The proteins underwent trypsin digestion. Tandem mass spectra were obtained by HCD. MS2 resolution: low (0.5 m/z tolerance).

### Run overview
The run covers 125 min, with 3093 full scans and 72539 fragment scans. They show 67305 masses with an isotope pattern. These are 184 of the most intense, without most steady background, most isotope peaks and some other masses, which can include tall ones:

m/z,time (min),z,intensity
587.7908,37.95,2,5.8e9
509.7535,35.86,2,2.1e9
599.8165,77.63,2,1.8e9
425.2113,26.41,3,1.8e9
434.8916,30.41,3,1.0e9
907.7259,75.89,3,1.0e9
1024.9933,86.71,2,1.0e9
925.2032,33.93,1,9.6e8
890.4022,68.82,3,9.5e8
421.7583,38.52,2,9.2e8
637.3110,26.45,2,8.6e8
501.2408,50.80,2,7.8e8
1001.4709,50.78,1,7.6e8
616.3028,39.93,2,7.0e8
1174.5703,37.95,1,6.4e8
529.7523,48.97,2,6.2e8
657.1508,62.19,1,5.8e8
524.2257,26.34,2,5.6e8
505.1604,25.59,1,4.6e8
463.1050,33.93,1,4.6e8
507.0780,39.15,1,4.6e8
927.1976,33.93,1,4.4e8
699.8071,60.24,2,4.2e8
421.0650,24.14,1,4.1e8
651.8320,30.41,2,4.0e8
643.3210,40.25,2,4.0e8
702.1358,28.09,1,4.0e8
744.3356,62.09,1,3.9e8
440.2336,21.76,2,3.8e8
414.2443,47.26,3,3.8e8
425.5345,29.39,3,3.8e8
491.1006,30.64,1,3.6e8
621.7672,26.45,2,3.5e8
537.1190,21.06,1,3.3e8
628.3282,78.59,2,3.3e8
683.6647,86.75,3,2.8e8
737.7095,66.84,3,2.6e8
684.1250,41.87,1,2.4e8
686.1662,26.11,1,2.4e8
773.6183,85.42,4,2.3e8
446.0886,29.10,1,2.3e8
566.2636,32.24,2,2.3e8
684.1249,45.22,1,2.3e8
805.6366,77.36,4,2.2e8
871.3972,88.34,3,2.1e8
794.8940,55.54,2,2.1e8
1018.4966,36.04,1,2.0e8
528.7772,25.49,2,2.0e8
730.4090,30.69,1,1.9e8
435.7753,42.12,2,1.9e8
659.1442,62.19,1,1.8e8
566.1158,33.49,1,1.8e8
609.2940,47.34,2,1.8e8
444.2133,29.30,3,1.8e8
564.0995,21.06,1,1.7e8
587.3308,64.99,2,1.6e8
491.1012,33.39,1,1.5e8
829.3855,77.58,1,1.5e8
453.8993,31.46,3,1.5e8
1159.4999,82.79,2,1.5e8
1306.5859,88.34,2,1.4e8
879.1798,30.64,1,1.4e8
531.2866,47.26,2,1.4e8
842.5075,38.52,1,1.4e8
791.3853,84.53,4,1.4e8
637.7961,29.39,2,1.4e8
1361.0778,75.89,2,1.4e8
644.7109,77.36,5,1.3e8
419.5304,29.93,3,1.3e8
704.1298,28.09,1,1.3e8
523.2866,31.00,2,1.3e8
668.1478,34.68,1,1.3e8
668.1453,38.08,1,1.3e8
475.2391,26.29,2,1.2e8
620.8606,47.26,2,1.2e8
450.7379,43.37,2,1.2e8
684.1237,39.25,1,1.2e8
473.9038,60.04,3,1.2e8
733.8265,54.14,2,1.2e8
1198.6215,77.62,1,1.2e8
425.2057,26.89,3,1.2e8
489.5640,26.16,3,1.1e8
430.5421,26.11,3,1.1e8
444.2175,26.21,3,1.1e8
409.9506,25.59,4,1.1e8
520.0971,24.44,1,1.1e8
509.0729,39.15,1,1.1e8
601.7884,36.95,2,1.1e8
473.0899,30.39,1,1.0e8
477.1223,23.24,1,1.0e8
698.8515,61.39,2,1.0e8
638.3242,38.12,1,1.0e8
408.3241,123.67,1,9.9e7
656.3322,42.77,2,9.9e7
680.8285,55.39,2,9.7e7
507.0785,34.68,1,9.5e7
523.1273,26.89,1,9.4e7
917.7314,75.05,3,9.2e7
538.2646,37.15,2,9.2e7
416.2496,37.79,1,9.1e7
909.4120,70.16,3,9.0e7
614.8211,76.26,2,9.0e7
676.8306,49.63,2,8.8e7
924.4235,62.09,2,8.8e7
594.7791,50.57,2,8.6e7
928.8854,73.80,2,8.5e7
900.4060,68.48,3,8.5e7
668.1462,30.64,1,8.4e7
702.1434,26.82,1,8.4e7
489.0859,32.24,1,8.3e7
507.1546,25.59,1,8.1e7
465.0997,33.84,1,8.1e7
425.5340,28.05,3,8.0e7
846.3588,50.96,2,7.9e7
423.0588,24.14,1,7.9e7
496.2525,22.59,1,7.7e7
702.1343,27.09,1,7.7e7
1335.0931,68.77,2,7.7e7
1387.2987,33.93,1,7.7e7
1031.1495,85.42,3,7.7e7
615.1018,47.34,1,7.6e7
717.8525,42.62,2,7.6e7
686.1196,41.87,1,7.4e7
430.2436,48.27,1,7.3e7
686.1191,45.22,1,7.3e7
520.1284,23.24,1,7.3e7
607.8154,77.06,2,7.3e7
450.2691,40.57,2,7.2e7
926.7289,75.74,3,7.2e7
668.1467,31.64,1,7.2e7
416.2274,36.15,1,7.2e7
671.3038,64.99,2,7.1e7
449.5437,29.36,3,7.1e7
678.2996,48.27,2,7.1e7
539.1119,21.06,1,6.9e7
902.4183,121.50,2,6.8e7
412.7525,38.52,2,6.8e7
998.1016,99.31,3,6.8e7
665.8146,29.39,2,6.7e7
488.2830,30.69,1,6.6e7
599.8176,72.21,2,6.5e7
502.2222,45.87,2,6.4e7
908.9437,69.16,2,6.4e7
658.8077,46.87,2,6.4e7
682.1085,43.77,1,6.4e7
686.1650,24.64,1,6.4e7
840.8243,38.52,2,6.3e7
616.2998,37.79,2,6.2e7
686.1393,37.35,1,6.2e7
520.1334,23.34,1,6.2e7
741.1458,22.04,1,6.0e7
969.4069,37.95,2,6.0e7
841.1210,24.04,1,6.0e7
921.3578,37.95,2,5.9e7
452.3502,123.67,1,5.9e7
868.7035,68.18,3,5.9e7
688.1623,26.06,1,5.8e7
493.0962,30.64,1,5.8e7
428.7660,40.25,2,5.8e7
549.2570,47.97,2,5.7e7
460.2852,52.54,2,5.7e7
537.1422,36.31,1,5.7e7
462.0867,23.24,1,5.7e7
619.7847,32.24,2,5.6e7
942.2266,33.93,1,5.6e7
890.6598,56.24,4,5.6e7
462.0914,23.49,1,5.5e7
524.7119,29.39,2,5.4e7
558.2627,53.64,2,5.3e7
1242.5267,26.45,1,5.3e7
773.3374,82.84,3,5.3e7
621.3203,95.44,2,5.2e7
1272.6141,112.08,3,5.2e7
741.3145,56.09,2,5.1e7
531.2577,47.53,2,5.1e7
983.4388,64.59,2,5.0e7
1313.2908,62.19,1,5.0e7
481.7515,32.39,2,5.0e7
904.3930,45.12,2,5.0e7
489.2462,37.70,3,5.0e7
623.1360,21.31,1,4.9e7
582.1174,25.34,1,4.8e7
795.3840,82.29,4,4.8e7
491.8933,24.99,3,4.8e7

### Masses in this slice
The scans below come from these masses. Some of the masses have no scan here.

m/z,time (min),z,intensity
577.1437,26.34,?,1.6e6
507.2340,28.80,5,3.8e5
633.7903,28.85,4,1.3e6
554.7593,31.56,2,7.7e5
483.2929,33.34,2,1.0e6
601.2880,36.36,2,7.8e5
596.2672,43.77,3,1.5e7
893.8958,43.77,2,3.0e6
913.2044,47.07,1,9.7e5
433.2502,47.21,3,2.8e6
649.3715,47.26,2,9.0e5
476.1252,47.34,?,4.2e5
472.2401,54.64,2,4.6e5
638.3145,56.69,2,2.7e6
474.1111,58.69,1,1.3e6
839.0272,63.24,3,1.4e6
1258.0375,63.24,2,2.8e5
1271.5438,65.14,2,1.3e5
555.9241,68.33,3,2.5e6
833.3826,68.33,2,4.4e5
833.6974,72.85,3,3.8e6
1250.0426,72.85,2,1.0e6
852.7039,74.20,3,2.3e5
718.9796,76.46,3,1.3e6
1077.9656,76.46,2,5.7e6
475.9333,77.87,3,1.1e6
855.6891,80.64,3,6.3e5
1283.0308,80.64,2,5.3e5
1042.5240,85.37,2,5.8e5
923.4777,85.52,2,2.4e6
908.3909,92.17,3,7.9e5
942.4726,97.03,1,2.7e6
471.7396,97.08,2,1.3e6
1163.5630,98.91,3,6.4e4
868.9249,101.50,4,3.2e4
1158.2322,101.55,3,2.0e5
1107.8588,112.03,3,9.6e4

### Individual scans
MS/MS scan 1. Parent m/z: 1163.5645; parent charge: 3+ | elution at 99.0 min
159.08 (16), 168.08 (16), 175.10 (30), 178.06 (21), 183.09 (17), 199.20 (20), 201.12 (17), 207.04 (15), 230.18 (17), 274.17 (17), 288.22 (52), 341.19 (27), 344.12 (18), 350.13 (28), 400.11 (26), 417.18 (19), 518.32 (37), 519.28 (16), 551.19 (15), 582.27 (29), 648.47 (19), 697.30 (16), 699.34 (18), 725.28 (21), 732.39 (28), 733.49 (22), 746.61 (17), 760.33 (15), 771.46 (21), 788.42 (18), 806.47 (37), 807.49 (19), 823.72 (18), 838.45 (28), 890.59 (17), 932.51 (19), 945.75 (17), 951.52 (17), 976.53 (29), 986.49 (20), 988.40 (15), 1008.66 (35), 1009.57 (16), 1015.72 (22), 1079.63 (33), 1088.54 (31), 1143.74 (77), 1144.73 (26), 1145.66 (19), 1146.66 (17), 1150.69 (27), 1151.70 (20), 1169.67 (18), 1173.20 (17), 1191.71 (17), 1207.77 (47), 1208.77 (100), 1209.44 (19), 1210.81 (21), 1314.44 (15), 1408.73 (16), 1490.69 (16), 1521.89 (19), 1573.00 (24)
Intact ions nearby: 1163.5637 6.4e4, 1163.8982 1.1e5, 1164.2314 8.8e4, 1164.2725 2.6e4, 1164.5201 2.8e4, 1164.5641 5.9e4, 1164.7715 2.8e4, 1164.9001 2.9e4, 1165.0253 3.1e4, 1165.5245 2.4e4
Fragment matches: immonium W = 159.08 | y(1)+ = 175.10 | y(2)+ = 288.22 | b(2)+ = 350.13 | y(3)+ = 417.18 | y(4)+ = 518.32 | y(4)+ iso1 = 519.28 | y(6)+ = 732.39 | b(6)-H2O+ = 788.42 | b(6)+ = 806.47 | b(6)+ iso1 = 807.49 | y(8)+ = 1008.66 | y(8)+ iso1 = 1009.57 | y(9)+ = 1079.63 | y(10)+ = 1150.69 | y(10)+ iso1 = 1151.70 | y(22)++ = 1169.67 | y(11)+ = 1207.77
Top candidate: YWSQQIEESTTVVTSQTAEIGAAEM[Oxidation]TLTELR, probability 90%

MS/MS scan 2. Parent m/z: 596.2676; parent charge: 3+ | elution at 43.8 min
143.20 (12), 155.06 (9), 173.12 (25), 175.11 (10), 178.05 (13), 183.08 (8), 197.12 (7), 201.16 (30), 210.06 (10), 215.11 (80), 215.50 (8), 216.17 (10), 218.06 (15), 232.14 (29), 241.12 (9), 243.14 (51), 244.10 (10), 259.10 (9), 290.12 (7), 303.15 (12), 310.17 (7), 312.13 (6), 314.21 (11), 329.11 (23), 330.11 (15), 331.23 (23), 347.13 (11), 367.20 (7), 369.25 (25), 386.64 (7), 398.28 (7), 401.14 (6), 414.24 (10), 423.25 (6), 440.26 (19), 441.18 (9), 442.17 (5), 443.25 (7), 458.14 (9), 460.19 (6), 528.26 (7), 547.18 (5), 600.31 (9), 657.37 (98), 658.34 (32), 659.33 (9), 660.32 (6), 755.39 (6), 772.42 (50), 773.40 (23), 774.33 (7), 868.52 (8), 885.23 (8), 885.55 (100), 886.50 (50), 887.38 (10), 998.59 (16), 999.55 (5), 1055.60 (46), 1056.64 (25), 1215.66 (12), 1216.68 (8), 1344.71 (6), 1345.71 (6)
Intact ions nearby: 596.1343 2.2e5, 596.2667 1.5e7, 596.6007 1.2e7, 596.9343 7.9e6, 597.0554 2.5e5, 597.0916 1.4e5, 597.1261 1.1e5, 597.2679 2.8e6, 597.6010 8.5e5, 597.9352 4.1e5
Fragment matches: y(1)+ = 175.11 | a(2)+ = 215.11 | y(2)+ = 232.14 | b(2)+ = 243.14 | b(3)+ = 314.21 | y(3)+ = 369.25 | y(7)++ = 386.64 | y(4)-NH3+ = 423.25 | y(4)+ = 440.26 | y(10)++ = 528.26 | y(5)+ = 600.31 | y(6)+ = 657.37 | y(6)+ iso1 = 658.34 | y(7)-NH3+ = 755.39 | y(7)+ = 772.42 | y(7)+ iso1 = 773.40 | y(8)+ = 885.55 | y(8)+ iso1 = 886.50 | y(9)+ = 998.59 | y(9)+ iso1 = 999.55 | y(10)+ = 1055.60 | y(10)+ iso1 = 1056.64 | y(11)+ = 1215.66 | y(11)+ iso1 = 1216.68 | y(12)+ = 1344.71 | y(12)+ iso1 = 1345.71
Top candidate: LEAEEC[Carbamidomethyl]GILDGC[Carbamidomethyl]AHGR, probability 99%

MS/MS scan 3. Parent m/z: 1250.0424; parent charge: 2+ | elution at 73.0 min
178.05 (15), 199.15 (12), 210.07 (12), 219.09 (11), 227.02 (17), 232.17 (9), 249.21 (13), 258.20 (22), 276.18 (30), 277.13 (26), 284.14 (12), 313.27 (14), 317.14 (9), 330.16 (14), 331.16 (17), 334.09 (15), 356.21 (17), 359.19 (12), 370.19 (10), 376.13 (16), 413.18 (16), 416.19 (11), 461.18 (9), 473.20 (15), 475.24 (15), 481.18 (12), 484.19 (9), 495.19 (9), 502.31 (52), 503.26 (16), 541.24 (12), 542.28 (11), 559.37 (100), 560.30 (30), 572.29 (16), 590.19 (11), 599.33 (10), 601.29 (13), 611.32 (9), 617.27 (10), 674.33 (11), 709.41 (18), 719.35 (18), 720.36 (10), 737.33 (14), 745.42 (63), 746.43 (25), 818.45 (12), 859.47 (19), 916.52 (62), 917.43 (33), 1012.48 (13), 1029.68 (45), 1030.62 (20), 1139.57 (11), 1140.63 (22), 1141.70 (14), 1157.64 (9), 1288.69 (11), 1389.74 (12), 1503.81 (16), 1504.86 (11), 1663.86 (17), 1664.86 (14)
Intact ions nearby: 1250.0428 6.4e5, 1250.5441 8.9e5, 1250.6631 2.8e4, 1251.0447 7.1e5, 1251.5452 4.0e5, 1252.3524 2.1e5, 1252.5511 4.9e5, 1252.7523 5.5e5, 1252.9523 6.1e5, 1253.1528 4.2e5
Fragment matches: a(2)+ = 249.21 | y(2)-H2O+ = 258.20 | y(2)+ = 276.18 | b(3)+ = 334.09 | y(4)+ = 502.31 | y(4)+ iso1 = 503.26 | y(5)-H2O+ = 541.24 | y(5)+ = 559.37 | y(5)+ iso1 = 560.30 | a(7)+ = 709.41 | b(7)-H2O+ = 719.35 | b(7)-H2O+ iso1 = 720.36 | b(7)+ = 737.33 | y(6)+ = 745.42 | y(6)+ iso1 = 746.43 | b(8)-H2O+ = 818.45 | y(7)+ = 859.47 | y(8)+ = 916.52 | y(8)+ iso1 = 917.43 | y(9)-NH3+ = 1012.48 | y(9)+ = 1029.68 | y(9)+ iso1 = 1030.62 | y(10)-H2O+ = 1139.57 | y(10)-NH3+ = 1140.63 | y(10)-NH3+ iso1 = 1141.70 | y(10)+ = 1157.64 | y(11)+ = 1288.69 | y(12)+ = 1389.74 | y(13)+ = 1503.81 | y(13)+ iso1 = 1504.86 | y(14)+ = 1663.86 | y(14)+ iso1 = 1664.86
Top candidate: FEGSGC[Carbamidomethyl]VVC[Carbamidomethyl]NTMQLGNWGPEEK, probability 99%

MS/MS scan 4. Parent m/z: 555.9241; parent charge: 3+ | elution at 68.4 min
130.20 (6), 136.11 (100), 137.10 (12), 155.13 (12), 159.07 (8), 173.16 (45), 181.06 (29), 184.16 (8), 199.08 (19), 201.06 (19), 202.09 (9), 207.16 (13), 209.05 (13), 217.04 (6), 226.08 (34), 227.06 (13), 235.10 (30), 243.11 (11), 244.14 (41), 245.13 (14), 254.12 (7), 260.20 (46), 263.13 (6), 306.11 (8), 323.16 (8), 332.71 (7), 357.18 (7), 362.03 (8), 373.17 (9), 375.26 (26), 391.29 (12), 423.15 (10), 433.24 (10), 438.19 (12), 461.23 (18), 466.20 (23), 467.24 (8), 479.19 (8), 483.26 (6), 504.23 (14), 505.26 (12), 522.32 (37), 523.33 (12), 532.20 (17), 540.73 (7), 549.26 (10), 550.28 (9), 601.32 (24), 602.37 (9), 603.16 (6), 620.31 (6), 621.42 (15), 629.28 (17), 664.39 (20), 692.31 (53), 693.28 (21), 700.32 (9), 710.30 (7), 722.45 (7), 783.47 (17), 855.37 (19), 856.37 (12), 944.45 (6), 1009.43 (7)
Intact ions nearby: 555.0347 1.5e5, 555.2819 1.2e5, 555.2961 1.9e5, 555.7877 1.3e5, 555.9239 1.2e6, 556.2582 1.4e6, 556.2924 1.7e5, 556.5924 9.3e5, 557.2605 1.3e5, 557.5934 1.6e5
Fragment matches: immonium Y = 136.11 | a(2)+ = 217.04 | y(2)+ = 260.20 | y(3)-H2O+ = 357.18 | y(3)+ = 375.26 | b(4)-H2O+ = 461.23 | b(4)+ = 479.19 | y(4)+ = 522.32 | b(5)-H2O+ = 532.20 | y(5)+ = 621.42 | b(6)-H2O+ = 692.31 | b(6)-H2O+ iso1 = 693.28 | b(6)+ = 710.30 | y(6)+ = 722.45 | b(7)-H2O+ = 855.37 | b(7)-H2O+ iso1 = 856.37 | b(8)+ = 944.45
Top candidate: EDPHAC[Carbamidomethyl]YATVFDKL, probability 99%

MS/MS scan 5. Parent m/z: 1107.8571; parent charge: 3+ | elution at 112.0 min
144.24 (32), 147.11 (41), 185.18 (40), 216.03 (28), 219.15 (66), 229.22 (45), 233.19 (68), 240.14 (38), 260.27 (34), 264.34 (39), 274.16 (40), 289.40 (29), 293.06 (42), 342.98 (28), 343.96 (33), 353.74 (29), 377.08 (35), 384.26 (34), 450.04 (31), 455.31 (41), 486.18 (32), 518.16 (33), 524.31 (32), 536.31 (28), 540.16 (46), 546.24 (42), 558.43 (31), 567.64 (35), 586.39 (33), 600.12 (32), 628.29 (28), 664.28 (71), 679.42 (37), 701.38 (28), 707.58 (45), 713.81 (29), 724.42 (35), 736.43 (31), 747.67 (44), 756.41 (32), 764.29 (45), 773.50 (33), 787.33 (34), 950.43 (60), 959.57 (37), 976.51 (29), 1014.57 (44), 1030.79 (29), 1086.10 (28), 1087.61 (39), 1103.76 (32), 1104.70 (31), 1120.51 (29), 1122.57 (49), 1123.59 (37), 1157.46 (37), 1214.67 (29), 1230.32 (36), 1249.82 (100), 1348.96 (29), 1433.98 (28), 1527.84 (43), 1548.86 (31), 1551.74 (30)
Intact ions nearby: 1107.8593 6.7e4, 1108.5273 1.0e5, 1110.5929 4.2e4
Fragment matches: y(1)+ = 147.11 | a(2)+ = 185.18 | y(2)+ = 260.27 | b(4)+ = 384.26 | y(4)+ = 536.31 | y(5)+ = 664.28 | b(8)+ = 950.43 | y(9)+ = 1120.51 | b(10)+ = 1122.57 | b(10)+ iso1 = 1123.59 | y(10)+ = 1249.82 | y(11)+ = 1348.96 | b(13)+ = 1527.84 | y(13)+ = 1548.86
Top candidate: IVNGDQYC[Carbamidomethyl]GDYELFVEAVEQNTLQEFLK, probability 90%

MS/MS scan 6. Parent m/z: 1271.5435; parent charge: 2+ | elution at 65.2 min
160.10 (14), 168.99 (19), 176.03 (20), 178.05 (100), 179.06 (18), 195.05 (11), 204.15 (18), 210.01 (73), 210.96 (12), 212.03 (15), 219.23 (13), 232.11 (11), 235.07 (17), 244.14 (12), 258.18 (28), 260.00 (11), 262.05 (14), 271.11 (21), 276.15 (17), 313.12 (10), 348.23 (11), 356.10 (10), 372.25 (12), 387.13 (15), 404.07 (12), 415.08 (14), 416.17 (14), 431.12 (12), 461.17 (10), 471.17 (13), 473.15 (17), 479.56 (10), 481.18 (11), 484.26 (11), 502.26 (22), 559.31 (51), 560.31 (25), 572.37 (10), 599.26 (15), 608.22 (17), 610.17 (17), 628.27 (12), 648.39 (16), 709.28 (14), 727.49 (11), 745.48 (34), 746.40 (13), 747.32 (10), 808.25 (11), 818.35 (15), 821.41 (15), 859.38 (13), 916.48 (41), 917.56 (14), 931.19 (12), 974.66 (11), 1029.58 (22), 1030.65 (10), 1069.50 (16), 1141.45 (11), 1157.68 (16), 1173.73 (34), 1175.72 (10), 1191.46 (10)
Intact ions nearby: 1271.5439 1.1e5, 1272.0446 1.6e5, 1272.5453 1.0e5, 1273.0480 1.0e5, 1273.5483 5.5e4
Fragment matches: -
Top candidate: none found

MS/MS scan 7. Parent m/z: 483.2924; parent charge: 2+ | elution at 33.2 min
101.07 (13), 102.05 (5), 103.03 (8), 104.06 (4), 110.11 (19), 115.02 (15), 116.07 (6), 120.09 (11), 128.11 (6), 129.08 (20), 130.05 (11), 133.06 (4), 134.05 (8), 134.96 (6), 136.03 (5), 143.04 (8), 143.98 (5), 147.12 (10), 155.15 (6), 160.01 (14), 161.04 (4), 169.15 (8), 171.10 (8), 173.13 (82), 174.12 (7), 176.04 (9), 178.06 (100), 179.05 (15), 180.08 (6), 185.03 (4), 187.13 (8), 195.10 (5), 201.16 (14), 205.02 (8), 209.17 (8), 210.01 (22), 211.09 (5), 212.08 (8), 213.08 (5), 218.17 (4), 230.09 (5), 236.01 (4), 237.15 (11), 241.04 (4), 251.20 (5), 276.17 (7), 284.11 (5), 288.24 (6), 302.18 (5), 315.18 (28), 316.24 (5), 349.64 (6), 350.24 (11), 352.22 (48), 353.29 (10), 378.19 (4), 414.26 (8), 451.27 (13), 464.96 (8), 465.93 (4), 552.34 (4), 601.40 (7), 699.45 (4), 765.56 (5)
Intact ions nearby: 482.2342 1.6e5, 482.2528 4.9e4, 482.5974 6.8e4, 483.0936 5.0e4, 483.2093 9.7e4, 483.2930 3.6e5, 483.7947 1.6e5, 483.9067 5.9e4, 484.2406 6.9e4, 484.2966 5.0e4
Fragment matches: immonium H = 110.11 | y(1)-H2O+ = 129.08 | y(1)+ = 147.12 | a(2)+ = 173.13 | b(2)+ = 201.16 | y(2)+ = 218.17 | b(3)-H2O+ = 284.11 | b(3)+ = 302.18 | y(3)+ = 315.18 | y(4)+ = 414.26 | b(5)+ = 552.34 | y(7)+ = 765.56
Top candidate: TVTLHVPAK, probability 99%

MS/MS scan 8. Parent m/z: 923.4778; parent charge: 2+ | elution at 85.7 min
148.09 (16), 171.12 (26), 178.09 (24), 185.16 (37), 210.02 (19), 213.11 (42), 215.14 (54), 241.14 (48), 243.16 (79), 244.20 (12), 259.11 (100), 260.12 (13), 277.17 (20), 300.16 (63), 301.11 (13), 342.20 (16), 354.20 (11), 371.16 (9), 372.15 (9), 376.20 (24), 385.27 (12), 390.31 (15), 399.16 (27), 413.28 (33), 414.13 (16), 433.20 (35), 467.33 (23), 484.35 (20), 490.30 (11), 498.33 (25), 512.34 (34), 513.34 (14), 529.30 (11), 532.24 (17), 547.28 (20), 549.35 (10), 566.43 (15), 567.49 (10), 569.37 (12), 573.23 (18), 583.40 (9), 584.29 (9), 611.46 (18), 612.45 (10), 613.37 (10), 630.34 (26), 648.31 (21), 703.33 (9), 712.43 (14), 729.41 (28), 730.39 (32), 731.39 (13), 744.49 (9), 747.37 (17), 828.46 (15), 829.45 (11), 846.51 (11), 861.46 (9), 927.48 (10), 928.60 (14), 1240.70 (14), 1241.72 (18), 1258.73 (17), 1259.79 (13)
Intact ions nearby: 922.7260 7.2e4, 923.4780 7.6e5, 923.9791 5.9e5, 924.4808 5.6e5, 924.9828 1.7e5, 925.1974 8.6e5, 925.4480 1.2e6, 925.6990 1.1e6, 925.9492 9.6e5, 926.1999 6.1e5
Fragment matches: y(1)+ = 148.09 | b(2)+ = 171.12 | y(2)-H2O+ = 259.11 | y(2)+ = 277.17 | b(3)+ = 300.16 | a(4)+ = 385.27 | y(3)+ = 390.31 | b(4)+ = 413.28 | a(5)+ = 484.35 | b(5)+ = 512.34 | b(5)+ iso1 = 513.34 | a(6)+ = 583.40 | b(6)+ = 611.46 | b(6)+ iso1 = 612.45 | b(8)-H2O+ = 747.37 | b(9)+ = 928.60 | b(12)-H2O+ = 1240.70 | b(12)-NH3+ = 1241.72 | b(12)+ = 1258.73 | b(12)+ iso1 = 1259.79
Top candidate: LGELVVGPYDNTVVLEE, probability 99%

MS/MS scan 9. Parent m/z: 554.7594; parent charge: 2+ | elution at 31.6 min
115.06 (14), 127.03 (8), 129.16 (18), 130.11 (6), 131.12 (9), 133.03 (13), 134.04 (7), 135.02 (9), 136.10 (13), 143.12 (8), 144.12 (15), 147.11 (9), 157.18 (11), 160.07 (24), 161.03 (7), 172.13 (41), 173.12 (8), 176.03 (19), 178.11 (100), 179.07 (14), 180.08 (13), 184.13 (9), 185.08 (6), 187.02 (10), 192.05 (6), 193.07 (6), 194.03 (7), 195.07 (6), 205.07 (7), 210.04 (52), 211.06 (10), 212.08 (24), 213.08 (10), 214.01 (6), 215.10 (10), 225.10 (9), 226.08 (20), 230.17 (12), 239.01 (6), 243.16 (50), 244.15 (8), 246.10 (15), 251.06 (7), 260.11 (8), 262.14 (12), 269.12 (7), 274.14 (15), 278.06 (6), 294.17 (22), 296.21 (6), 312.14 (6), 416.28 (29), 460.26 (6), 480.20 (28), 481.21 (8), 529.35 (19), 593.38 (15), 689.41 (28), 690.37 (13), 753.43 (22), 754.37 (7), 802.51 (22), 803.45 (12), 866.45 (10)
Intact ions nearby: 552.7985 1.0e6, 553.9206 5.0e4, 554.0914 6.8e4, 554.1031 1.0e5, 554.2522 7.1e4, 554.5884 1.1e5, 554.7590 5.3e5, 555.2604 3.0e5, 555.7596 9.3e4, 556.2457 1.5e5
Fragment matches: y(1)-H2O+ = 129.16 | a(2)+ = 144.12 | y(1)+ = 147.11 | b(2)+ = 172.13 | a(3)+ = 215.10 | b(3)-H2O+ = 225.10 | b(3)-NH3+ = 226.08 | b(3)+ = 243.16 | y(2)+ = 294.17 | y(8)-H2O++ = 460.26 | y(4)+ = 480.20 | y(4)+ iso1 = 481.21 | y(5)+ = 593.38 | y(6)+ = 753.43 | y(6)+ iso1 = 754.37 | y(7)+ = 866.45
Top candidate: NGAIC[Carbamidomethyl]IGEM[Oxidation]K, probability 99%

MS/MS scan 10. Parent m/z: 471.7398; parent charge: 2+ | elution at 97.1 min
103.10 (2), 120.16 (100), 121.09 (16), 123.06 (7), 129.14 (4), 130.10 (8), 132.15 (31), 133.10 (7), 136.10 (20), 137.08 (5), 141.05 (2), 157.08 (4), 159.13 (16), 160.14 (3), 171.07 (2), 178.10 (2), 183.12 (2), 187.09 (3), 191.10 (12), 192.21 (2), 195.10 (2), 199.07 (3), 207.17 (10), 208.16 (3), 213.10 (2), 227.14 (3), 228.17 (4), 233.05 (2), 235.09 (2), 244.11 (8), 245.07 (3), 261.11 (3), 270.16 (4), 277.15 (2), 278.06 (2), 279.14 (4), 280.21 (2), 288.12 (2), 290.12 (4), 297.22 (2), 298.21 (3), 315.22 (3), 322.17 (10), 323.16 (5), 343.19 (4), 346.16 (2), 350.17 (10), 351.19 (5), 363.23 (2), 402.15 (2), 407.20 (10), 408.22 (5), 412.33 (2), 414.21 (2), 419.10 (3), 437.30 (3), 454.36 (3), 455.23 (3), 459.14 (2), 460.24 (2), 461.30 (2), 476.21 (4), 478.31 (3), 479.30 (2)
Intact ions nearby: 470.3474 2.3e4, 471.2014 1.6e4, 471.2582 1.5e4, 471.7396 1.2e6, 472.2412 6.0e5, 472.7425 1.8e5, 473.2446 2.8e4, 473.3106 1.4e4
Fragment matches: immonium F = 120.16 | y(1)+ = 132.15 | immonium W = 159.13 | y(2)+ = 279.14 | a(2)+ = 322.17 | b(2)+ = 350.17 | b(3)+ = 407.20 | y(4)+ = 437.30
Top candidate: YWGVASFL, probability 95%

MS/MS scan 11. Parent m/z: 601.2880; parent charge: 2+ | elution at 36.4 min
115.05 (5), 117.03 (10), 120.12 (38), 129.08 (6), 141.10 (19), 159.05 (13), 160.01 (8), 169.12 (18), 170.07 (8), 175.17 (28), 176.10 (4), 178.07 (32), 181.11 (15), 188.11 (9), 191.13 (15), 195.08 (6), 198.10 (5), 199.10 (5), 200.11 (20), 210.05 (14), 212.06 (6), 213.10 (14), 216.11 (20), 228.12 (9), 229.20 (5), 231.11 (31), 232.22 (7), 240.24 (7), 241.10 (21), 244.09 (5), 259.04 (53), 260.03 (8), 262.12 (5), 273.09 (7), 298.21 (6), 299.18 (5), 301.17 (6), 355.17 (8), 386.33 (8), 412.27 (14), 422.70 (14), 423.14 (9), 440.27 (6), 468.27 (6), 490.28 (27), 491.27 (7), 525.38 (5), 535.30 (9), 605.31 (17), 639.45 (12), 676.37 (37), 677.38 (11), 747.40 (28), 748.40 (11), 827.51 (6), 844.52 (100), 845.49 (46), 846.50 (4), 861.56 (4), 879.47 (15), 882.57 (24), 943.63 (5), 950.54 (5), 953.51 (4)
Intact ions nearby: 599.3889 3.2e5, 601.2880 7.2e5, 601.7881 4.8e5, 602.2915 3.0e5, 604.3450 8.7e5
Fragment matches: y(1)+ = 175.17 | a(2)+ = 231.11 | b(2)-H2O+ = 241.10 | b(2)+ = 259.04 | y(2)-NH3+ = 273.09 | y(8)++ = 422.70 | y(4)+ = 490.28 | y(4)+ iso1 = 491.27 | y(5)+ = 605.31 | y(6)+ = 676.37 | y(6)+ iso1 = 677.38 | y(7)+ = 747.40 | y(7)+ iso1 = 748.40 | y(8)-NH3+ = 827.51 | y(8)+ = 844.52 | y(8)+ iso1 = 845.49 | y(9)+ = 943.63
Top candidate: EEVPAADLSDR, probability 99%

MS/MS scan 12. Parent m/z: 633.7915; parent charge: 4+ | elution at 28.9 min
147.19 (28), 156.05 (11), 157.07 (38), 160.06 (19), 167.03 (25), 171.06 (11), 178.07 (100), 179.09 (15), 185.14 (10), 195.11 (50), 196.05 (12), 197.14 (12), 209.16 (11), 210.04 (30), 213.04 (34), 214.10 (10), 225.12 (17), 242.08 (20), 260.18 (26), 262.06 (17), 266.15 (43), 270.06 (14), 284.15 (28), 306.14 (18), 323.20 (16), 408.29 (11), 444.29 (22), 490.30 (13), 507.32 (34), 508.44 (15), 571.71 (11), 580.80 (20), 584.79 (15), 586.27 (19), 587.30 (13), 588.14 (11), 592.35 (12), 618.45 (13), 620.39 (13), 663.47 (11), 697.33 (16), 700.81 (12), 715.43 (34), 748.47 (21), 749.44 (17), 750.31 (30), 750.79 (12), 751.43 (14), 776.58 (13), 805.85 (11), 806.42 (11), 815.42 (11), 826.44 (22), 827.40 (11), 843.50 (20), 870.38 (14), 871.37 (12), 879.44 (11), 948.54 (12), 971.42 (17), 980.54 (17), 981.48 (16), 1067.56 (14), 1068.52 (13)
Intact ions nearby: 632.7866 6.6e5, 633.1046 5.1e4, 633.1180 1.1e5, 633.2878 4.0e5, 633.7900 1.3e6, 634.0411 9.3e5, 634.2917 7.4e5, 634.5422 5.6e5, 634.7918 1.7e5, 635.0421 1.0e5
Fragment matches: y(1)+ = 147.19 | b(2)+ = 157.07 | y(2)-H2O+ = 266.15 | y(2)+ = 284.15 | y(3)+ = 444.29 | y(10)++ = 584.79 | y(5)+ = 586.27 | b(6)+ = 592.35 | b(7)+ = 663.47 | b(20)+++ or y(6)-H2O+ = 697.33 | y(6)+ = 715.43 | y(13)++ = 750.31 | b(8)+ = 776.58 | y(7)-NH3+ = 826.44 | y(7)-NH3+ iso1 = 827.40 | y(7)+ = 843.50 | y(8)+ = 980.54 | y(9)+ = 1067.56
Top candidate: GVLQGHAIQETDDTSHQEAAC[Carbamidomethyl]HK, probability 99%

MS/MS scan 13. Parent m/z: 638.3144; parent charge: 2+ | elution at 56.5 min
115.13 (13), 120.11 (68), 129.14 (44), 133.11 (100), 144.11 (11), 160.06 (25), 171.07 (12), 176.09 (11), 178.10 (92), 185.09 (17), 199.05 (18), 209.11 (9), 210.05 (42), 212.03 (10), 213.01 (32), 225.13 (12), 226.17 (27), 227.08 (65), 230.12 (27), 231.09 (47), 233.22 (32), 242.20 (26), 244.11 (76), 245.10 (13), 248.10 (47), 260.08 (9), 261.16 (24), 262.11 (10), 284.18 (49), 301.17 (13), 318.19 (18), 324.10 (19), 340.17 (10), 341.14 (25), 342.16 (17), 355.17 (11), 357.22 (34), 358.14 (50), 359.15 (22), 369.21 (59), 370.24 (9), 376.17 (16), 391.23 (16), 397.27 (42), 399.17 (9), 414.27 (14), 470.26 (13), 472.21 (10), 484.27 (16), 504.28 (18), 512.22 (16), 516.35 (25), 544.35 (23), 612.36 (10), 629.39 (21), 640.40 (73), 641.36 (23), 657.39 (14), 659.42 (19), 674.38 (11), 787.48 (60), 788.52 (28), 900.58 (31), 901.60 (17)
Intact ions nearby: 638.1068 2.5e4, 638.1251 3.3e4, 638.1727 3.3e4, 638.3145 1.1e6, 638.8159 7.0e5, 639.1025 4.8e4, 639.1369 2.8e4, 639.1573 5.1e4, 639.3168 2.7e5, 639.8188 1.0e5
Fragment matches: y(1)-H2O+ = 115.13 | immonium F = 120.11 | y(1)+ = 133.11 | b(2)-H2O+ = 226.17 | b(2)-NH3+ = 227.08 | y(2)-H2O+ = 230.12 | b(2)+ = 244.11 | y(2)+ = 248.10 | b(3)-NH3+ = 324.10 | b(3)+ = 341.14 | y(3)+ = 376.17 | b(4)+ = 470.26 | y(4)-NH3+ = 472.21 | a(6)+ = 612.36 | precursor-H2O++ = 629.39 | b(6)+ = 640.40 | b(6)+ iso1 = 641.36 | b(7)+ = 787.48 | b(7)+ iso1 = 788.52 | b(8)+ = 900.58 | b(8)+ iso1 = 901.60
Top candidate: KDPEGLFLQDN, probability 99%

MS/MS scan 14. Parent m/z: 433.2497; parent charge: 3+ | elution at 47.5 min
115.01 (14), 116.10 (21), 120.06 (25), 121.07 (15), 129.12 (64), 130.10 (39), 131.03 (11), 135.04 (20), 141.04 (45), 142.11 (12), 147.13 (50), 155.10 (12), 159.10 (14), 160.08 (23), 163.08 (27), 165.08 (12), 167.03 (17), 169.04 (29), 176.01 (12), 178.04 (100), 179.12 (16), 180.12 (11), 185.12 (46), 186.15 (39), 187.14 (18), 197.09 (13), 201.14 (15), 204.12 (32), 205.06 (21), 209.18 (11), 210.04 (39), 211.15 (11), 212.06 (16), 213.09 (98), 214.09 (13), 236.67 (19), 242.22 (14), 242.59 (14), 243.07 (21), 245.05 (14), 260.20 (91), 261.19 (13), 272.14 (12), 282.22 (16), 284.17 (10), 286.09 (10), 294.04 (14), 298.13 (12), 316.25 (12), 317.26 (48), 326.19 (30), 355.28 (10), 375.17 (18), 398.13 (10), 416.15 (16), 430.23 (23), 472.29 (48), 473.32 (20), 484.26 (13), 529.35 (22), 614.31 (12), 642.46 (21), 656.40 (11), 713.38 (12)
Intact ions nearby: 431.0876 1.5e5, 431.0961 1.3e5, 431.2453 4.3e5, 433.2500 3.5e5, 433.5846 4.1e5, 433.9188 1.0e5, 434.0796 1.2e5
Fragment matches: a(1)+ or y(1)-H2O+ = 129.12 | y(1)+ = 147.13 | a(2)+ or y(2)-H2O+ = 242.22 | y(2)+ = 260.20 | y(3)+ = 375.17 | y(4)+ = 472.29 | y(4)+ iso1 = 473.32 | b(5)+ = 642.46 | y(6)+ = 656.40 | b(6)+ = 713.38
Top candidate: [Carbamidomethyl]-VLKEDALPDLK, probability 25% or VLKE[Carbamidomethyl]DALPDLK, probability 20% or VLKED[Carbamidomethyl]ALPDLK, probability 20% or VLK[Carbamidomethyl]EDALPDLK, probability 10%

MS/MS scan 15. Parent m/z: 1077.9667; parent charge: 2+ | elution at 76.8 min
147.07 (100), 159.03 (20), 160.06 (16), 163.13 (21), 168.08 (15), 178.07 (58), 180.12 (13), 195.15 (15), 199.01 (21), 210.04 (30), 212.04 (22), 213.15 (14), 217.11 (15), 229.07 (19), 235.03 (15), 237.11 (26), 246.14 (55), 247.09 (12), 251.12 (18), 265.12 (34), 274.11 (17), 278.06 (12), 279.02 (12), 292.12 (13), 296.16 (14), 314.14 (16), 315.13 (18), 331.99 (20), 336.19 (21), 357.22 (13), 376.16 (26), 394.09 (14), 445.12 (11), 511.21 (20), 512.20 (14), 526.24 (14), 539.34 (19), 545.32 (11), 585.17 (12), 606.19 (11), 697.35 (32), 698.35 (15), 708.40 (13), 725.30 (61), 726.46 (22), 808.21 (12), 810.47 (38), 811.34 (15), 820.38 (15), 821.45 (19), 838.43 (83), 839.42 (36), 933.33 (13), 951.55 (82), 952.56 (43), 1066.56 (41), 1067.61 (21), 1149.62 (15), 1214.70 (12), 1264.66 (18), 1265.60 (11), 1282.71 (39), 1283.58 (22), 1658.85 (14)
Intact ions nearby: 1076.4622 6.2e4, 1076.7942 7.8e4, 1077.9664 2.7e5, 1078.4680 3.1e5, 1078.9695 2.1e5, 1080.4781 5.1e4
Fragment matches: y(1)+ = 147.07 | immonium W = 159.03 | y(2)+ = 246.14 | a(5)+ = 511.21 | b(5)+ = 539.34 | a(6)+ = 697.35 | b(6)-NH3+ = 708.40 | b(6)+ = 725.30 | b(6)+ iso1 = 726.46 | a(7)+ = 810.47 | b(7)-H2O+ = 820.38 | b(7)-NH3+ = 821.45 | b(7)+ = 838.43 | b(7)+ iso1 = 839.42 | b(8)-H2O+ = 933.33 | b(8)+ = 951.55 | b(8)+ iso1 = 952.56 | b(9)+ = 1066.56 | b(9)+ iso1 = 1067.61 | b(10)-H2O+ = 1149.62 | b(11)-H2O+ = 1264.66 | b(11)+ = 1282.71 | b(11)+ iso1 = 1283.58 | b(14)-NH3+ = 1658.85
Top candidate: GNDDHWIIDTDYETYAVQ, probability 90%

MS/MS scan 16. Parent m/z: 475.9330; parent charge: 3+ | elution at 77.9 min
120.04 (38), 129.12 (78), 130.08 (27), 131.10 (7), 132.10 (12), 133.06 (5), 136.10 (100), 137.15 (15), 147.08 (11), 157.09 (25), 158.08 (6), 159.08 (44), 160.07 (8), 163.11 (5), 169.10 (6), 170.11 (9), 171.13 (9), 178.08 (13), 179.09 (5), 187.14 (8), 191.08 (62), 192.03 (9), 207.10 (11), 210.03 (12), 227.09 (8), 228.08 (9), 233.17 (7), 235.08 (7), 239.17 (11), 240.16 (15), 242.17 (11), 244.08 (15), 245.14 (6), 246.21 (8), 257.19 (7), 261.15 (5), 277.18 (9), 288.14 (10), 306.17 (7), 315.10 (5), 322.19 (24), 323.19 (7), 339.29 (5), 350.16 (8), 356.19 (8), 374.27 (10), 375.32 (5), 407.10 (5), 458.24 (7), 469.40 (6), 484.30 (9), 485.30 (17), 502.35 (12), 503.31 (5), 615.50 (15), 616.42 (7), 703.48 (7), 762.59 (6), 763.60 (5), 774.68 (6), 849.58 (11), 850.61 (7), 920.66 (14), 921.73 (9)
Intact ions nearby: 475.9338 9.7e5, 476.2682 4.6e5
Fragment matches: immonium F = 120.04 | y(1)-H2O+ = 157.09 | a(2)+ = 235.08 | y(5)++ = 277.18 | b(5)++ = 288.14 | a(3)+ = 322.19 | b(3)+ = 350.16
Top candidate: DFSKPIQGPLAPR, probability 60%

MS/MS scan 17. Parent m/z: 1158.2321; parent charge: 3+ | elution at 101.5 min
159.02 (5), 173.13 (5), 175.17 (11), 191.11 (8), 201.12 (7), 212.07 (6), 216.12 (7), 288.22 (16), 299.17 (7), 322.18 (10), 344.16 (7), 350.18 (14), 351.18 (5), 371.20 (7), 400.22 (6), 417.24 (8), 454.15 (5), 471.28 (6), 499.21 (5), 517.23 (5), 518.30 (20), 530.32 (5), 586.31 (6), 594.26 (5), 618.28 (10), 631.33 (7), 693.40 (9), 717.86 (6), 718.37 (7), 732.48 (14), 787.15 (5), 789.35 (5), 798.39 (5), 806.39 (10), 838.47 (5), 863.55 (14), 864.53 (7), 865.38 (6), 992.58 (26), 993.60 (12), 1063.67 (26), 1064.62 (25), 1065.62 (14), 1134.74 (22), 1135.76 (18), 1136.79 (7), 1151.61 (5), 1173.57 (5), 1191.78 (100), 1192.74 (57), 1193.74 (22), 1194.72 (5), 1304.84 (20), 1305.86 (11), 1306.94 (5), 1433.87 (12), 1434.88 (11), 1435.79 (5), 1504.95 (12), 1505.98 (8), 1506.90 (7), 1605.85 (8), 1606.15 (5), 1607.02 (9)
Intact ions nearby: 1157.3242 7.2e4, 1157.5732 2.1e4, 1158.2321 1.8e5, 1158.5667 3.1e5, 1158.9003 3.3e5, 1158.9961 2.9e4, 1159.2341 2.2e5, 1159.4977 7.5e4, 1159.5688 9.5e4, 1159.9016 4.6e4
Against scan 1, this peptide measures about 16.00 Da lighter. The peaks in common include that scan's b(2)+, b(6)+, y(1)+, y(2)+, y(3)+, y(4)+ and y(6)+. Shifted by that mass: that scan's y(8)+ to 992.58, y(9)+ to 1063.67, y(10)+ to 1134.74, y(11)+ to 1191.78.
Fragment matches: immonium W = 159.02 | y(1)+ = 175.17 | y(2)+ = 288.22 | a(2)+ = 322.18 | b(2)+ = 350.18 | y(3)-NH3+ = 400.22 | y(3)+ = 417.24 | y(4)+ = 518.30 | y(5)+ = 631.33 | b(5)+ = 693.40 | y(6)+ = 732.48 | b(6)-NH3+ = 789.35 | b(6)+ = 806.39 | y(7)+ = 863.55 | y(7)+ iso1 = 864.53 | y(8)+ = 992.58 | y(8)+ iso1 = 993.60 | y(9)+ = 1063.67 | y(10)+ = 1134.74 | y(10)+ iso1 = 1135.76 | b(9)+ = 1151.61 | y(11)-H2O+ = 1173.57 | y(11)+ = 1191.78 | y(11)+ iso1 = 1192.74 | y(12)+ = 1304.84 | y(13)+ = 1433.87 | y(13)+ iso1 = 1434.88 | y(14)+ = 1504.95 | y(14)+ iso1 = 1505.98 | y(15)+ = 1605.85
Top candidate: YWSQQIEESTTVVTSQTAEIGAAEMTLTELR, probability 99%

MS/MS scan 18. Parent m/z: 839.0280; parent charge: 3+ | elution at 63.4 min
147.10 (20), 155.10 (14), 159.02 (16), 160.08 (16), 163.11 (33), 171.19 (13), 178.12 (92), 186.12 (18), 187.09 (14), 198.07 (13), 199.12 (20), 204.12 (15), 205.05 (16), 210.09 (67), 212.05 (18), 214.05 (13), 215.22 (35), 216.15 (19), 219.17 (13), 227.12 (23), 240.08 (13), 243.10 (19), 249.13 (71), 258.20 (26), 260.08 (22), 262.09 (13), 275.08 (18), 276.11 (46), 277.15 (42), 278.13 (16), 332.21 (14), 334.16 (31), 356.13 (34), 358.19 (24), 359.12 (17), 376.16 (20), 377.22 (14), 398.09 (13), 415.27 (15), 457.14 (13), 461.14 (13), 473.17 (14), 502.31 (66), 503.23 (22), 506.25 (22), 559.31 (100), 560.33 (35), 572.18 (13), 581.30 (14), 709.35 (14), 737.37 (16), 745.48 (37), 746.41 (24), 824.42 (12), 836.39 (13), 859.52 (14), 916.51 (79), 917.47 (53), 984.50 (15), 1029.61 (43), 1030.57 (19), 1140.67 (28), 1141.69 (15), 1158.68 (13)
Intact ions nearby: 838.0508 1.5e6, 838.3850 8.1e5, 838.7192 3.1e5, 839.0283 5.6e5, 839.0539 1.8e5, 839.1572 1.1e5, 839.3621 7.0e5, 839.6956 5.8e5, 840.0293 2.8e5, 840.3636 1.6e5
Against scan 3, the neutral mass is about 15.99 Da heavier. Recurring here: that scan's b(7)+, y(2)+, y(4)+, y(5)+, y(6)+, y(7)+, y(8)+ and y(9)+.
Fragment matches: y(1)+ = 147.10 | immonium W = 159.02 | a(2)+ = 249.13 | y(2)-H2O+ = 258.20 | y(2)+ = 276.11 | b(3)+ = 334.16 | y(4)+ = 502.31 | y(4)+ iso1 = 503.23 | y(5)+ = 559.31 | y(5)+ iso1 = 560.33 | a(7)+ = 709.35 | b(7)+ = 737.37 | y(6)+ = 745.48 | b(8)+ = 836.39 | y(7)+ = 859.52 | y(8)+ = 916.51 | y(8)+ iso1 = 917.47 | y(9)+ = 1029.61 | y(9)+ iso1 = 1030.57
Top candidate: FEGSGC[Carbamidomethyl]VVC[Carbamidomethyl]NTM[Oxidation]QLGNWGPEEK, probability 99%

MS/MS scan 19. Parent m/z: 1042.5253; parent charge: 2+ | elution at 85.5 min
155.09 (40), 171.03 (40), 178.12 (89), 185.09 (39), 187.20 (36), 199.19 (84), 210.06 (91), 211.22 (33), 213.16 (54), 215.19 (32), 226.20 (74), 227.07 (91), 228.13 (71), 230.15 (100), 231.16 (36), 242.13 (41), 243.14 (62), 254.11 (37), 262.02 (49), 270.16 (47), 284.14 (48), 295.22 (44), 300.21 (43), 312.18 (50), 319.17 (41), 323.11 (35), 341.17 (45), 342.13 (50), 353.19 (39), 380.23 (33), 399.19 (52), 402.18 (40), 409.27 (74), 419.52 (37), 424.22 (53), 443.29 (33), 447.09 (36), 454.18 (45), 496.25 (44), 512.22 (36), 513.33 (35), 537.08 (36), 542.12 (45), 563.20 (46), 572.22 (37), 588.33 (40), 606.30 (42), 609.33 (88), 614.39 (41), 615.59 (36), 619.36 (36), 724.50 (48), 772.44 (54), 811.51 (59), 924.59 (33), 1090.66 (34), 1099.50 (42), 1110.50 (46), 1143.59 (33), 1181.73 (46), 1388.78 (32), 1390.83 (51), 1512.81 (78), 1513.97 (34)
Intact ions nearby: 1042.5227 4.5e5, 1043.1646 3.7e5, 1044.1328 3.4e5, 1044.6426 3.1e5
Fragment matches: a(2)+ = 242.13 | y(2)+ = 262.02 | b(2)+ = 270.16 | y(3)+ = 409.27 | y(4)+ = 496.25 | y(5)+ = 609.33 | y(6)+ = 724.50 | y(7)+ = 811.51 | y(8)+ = 924.59 | y(11)+ = 1181.73 | y(14)+ = 1512.81 | y(14)+ iso1 = 1513.97
Top candidate: RLSTIDESGSILSDISFDK at M+1, probability 90%

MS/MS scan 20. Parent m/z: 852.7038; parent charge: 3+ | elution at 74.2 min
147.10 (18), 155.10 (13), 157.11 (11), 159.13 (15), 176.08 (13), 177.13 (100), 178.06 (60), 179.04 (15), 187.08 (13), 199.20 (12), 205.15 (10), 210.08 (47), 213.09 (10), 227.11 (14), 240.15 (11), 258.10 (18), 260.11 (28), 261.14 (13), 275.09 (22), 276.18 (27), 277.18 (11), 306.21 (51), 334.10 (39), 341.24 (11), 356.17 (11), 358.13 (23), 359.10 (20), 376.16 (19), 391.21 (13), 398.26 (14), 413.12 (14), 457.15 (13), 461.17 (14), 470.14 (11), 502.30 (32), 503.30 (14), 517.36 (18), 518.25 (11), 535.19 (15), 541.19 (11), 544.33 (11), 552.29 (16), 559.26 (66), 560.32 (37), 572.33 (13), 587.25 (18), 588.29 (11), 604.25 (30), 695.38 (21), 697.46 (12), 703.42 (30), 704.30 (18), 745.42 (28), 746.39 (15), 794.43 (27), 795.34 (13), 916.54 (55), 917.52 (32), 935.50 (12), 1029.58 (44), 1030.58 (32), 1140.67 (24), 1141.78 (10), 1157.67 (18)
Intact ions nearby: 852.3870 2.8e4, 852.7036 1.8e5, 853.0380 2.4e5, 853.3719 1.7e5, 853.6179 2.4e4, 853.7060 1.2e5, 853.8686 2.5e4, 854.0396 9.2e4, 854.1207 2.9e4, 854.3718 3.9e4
Relative to scan 3, this peptide measures about 57.02 Da heavier. Shared peaks include scan 3's y(2)+, y(4)+, y(5)+, y(6)+, y(8)+, y(9)+ and y(10)+. Moved by the same mass: that scan's b(3)+ to 391.21, b(7)+ to 794.43.
Fragment matches: y(1)+ = 147.10 | immonium W = 159.13 | a(1)+ = 177.13 | b(1)+ = 205.15 | y(2)+ = 276.18 | a(2)+ = 306.21 | b(2)+ = 334.10 | b(3)+ = 391.21 | y(4)+ = 502.30 | y(4)+ iso1 = 503.30 | b(5)-H2O+ = 517.36 | b(5)+ = 535.19 | y(5)+ = 559.26 | b(6)+ or y(12)++ = 695.38 | y(6)+ = 745.42 | y(6)+ iso1 = 746.39 | b(7)+ = 794.43 | b(7)+ iso1 = 795.34 | y(8)+ = 916.54 | y(8)+ iso1 = 917.52 | y(9)+ = 1029.58 | y(9)+ iso1 = 1030.58 | y(10)+ = 1157.67
Top candidate: [Carbamidomethyl]-FEGSGC[Carbamidomethyl]VVC[Carbamidomethyl]NTMQLGNWGPEEK, probability 75%

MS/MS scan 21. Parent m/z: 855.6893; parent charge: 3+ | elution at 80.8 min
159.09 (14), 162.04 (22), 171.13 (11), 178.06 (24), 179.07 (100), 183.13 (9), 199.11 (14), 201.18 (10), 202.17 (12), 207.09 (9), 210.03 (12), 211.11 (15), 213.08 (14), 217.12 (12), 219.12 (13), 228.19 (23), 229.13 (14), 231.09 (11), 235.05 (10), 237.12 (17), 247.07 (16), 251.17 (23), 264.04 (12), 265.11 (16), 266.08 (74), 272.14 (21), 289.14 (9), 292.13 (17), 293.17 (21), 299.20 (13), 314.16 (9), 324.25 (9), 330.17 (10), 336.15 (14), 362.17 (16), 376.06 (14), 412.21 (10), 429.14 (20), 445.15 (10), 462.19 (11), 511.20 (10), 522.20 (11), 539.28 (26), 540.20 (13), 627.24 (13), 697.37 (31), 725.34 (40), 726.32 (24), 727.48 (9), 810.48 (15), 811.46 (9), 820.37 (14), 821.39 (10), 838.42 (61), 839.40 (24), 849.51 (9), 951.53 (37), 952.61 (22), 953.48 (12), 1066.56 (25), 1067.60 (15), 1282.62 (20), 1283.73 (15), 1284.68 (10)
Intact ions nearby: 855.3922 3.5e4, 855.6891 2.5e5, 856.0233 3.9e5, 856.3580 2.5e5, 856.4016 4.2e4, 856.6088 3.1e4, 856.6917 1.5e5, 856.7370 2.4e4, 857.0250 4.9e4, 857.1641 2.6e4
Compared with scan 15, this peptide measures about 410.13 Da heavier. Shared peaks include that scan's b(5)+, b(6)+, b(8)+, b(9)+ and b(11)+.
Fragment matches: immonium W = 159.09 | y(1)+ = 179.07 | y(2)+ = 266.08 | y(3)+ = 429.14 | b(5)-NH3+ = 522.20 | b(5)+ = 539.28 | a(6)+ = 697.37 | b(6)+ = 725.34 | b(6)+ iso1 = 726.32 | b(7)-H2O+ = 820.37 | b(7)+ or b(14)++ = 838.42 | b(8)+ = 951.53 | b(8)+ iso1 = 952.61 | b(9)+ = 1066.56 | b(9)+ iso1 = 1067.60 | b(11)+ = 1282.62 | b(11)+ iso1 = 1283.73
Top candidate: GNDDHWIIDTDYETYAVQYSC[Carbamidomethyl], probability 99%

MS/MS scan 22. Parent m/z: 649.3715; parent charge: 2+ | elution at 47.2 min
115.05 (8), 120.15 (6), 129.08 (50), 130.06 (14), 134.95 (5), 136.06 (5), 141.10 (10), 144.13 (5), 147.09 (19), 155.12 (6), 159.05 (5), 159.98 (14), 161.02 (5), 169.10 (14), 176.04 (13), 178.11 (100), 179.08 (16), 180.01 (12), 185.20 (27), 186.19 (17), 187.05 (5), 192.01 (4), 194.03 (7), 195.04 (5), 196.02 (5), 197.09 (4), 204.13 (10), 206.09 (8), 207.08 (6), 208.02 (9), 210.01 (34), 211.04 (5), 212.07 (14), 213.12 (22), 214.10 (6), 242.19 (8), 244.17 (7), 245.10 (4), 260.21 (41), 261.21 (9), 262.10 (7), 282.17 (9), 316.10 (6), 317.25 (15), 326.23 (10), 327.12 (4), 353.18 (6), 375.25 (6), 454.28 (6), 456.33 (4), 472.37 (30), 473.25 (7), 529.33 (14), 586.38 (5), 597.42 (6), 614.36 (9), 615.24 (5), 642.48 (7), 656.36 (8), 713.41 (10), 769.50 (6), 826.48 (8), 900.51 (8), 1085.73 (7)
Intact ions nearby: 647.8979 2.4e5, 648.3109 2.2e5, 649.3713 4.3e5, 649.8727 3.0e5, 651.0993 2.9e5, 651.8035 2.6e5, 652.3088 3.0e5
Fragment matches: y(1)-H2O+ = 129.08 | y(1)+ = 147.09 | a(2)+ = 185.20 | b(2)+ = 213.12 | y(2)-H2O+ = 242.19 | y(2)+ = 260.21 | y(3)+ = 375.25 | y(4)-H2O+ = 454.28 | y(4)+ = 472.37 | y(4)+ iso1 = 473.25 | a(5)+ = 614.36 | b(5)+ = 642.48 | y(6)+ = 656.36 | b(6)+ = 713.41 | b(7)+ = 826.48 | y(8)+ = 900.51 | y(9)+ = 1085.73
Top candidate: VLK[Carbamidomethyl]EDALPDLK, probability 50% or VLKE[Carbamidomethyl]DALPDLK, probability 10% or VLKED[Carbamidomethyl]ALPDLK, probability 10%

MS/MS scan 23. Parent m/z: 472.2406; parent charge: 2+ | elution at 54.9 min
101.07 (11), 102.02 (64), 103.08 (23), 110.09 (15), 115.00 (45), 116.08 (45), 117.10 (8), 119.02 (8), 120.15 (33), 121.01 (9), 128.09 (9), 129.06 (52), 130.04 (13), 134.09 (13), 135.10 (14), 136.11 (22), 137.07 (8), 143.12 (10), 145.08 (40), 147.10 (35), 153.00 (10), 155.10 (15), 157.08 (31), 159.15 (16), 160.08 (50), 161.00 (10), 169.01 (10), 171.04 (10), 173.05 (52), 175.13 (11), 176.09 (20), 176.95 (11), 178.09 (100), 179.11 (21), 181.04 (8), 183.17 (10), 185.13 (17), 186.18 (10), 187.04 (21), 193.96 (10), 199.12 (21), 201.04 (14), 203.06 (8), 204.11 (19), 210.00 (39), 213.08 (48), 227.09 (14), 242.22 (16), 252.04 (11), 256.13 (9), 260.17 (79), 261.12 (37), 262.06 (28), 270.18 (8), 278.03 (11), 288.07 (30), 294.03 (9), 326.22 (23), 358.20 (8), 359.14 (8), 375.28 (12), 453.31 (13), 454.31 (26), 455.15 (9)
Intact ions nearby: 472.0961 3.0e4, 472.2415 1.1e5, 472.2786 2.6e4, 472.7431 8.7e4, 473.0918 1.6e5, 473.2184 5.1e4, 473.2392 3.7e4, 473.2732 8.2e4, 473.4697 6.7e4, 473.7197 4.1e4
Fragment matches: y(1)-H2O+ = 129.06 | y(1)+ = 147.10 | a(2)+ = 185.13 | y(2)+ = 204.11 | b(2)+ = 213.08 | b(3)+ = 326.22
Top candidate: DPIEGLDGK, probability 65%

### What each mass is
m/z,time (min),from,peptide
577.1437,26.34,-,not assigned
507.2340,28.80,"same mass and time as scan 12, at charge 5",GVLQGHAIQETDDTSHQEAAC[Carbamidomethyl]HK
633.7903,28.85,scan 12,GVLQGHAIQETDDTSHQEAAC[Carbamidomethyl]HK
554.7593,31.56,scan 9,NGAIC[Carbamidomethyl]IGEM[Oxidation]K
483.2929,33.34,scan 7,TVTLHVPAK
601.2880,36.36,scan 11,EEVPAADLSDR
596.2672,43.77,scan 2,LEAEEC[Carbamidomethyl]GILDGC[Carbamidomethyl]AHGR
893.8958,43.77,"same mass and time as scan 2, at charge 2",LEAEEC[Carbamidomethyl]GILDGC[Carbamidomethyl]AHGR
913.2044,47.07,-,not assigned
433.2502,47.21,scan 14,[Carbamidomethyl]-VLKEDALPDLK (only a guess)
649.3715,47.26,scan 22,VLK[Carbamidomethyl]EDALPDLK (uncertain)
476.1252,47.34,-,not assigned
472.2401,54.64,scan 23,DPIEGLDGK (uncertain)
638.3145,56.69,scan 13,KDPEGLFLQDN
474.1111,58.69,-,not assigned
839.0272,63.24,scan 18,FEGSGC[Carbamidomethyl]VVC[Carbamidomethyl]NTM[Oxidation]QLGNWGPEEK
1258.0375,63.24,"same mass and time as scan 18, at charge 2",FEGSGC[Carbamidomethyl]VVC[Carbamidomethyl]NTM[Oxidation]QLGNWGPEEK
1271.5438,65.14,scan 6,not assigned
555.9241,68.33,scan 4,EDPHAC[Carbamidomethyl]YATVFDKL
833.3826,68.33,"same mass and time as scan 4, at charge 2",EDPHAC[Carbamidomethyl]YATVFDKL
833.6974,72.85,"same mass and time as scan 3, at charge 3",FEGSGC[Carbamidomethyl]VVC[Carbamidomethyl]NTMQLGNWGPEEK
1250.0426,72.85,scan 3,FEGSGC[Carbamidomethyl]VVC[Carbamidomethyl]NTMQLGNWGPEEK
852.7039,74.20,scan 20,[Carbamidomethyl]-FEGSGC[Carbamidomethyl]VVC[Carbamidomethyl]NTMQLGNWGPEEK (uncertain)
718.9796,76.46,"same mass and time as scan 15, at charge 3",GNDDHWIIDTDYETYAVQ
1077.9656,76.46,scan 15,GNDDHWIIDTDYETYAVQ
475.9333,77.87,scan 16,DFSKPIQGPLAPR (uncertain)
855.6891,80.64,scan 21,GNDDHWIIDTDYETYAVQYSC[Carbamidomethyl]
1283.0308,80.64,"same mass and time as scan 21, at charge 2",GNDDHWIIDTDYETYAVQYSC[Carbamidomethyl]
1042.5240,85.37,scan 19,RLSTIDESGSILSDISFDK at M+1
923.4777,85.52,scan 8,LGELVVGPYDNTVVLEE
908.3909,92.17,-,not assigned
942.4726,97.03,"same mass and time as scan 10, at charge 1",YWGVASFL
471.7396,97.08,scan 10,YWGVASFL
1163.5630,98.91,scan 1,YWSQQIEESTTVVTSQTAEIGAAEM[Oxidation]TLTELR
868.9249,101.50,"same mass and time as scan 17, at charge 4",YWSQQIEESTTVVTSQTAEIGAAEMTLTELR
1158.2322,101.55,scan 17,YWSQQIEESTTVVTSQTAEIGAAEMTLTELR
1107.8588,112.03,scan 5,IVNGDQYC[Carbamidomethyl]GDYELFVEAVEQNTLQEFLK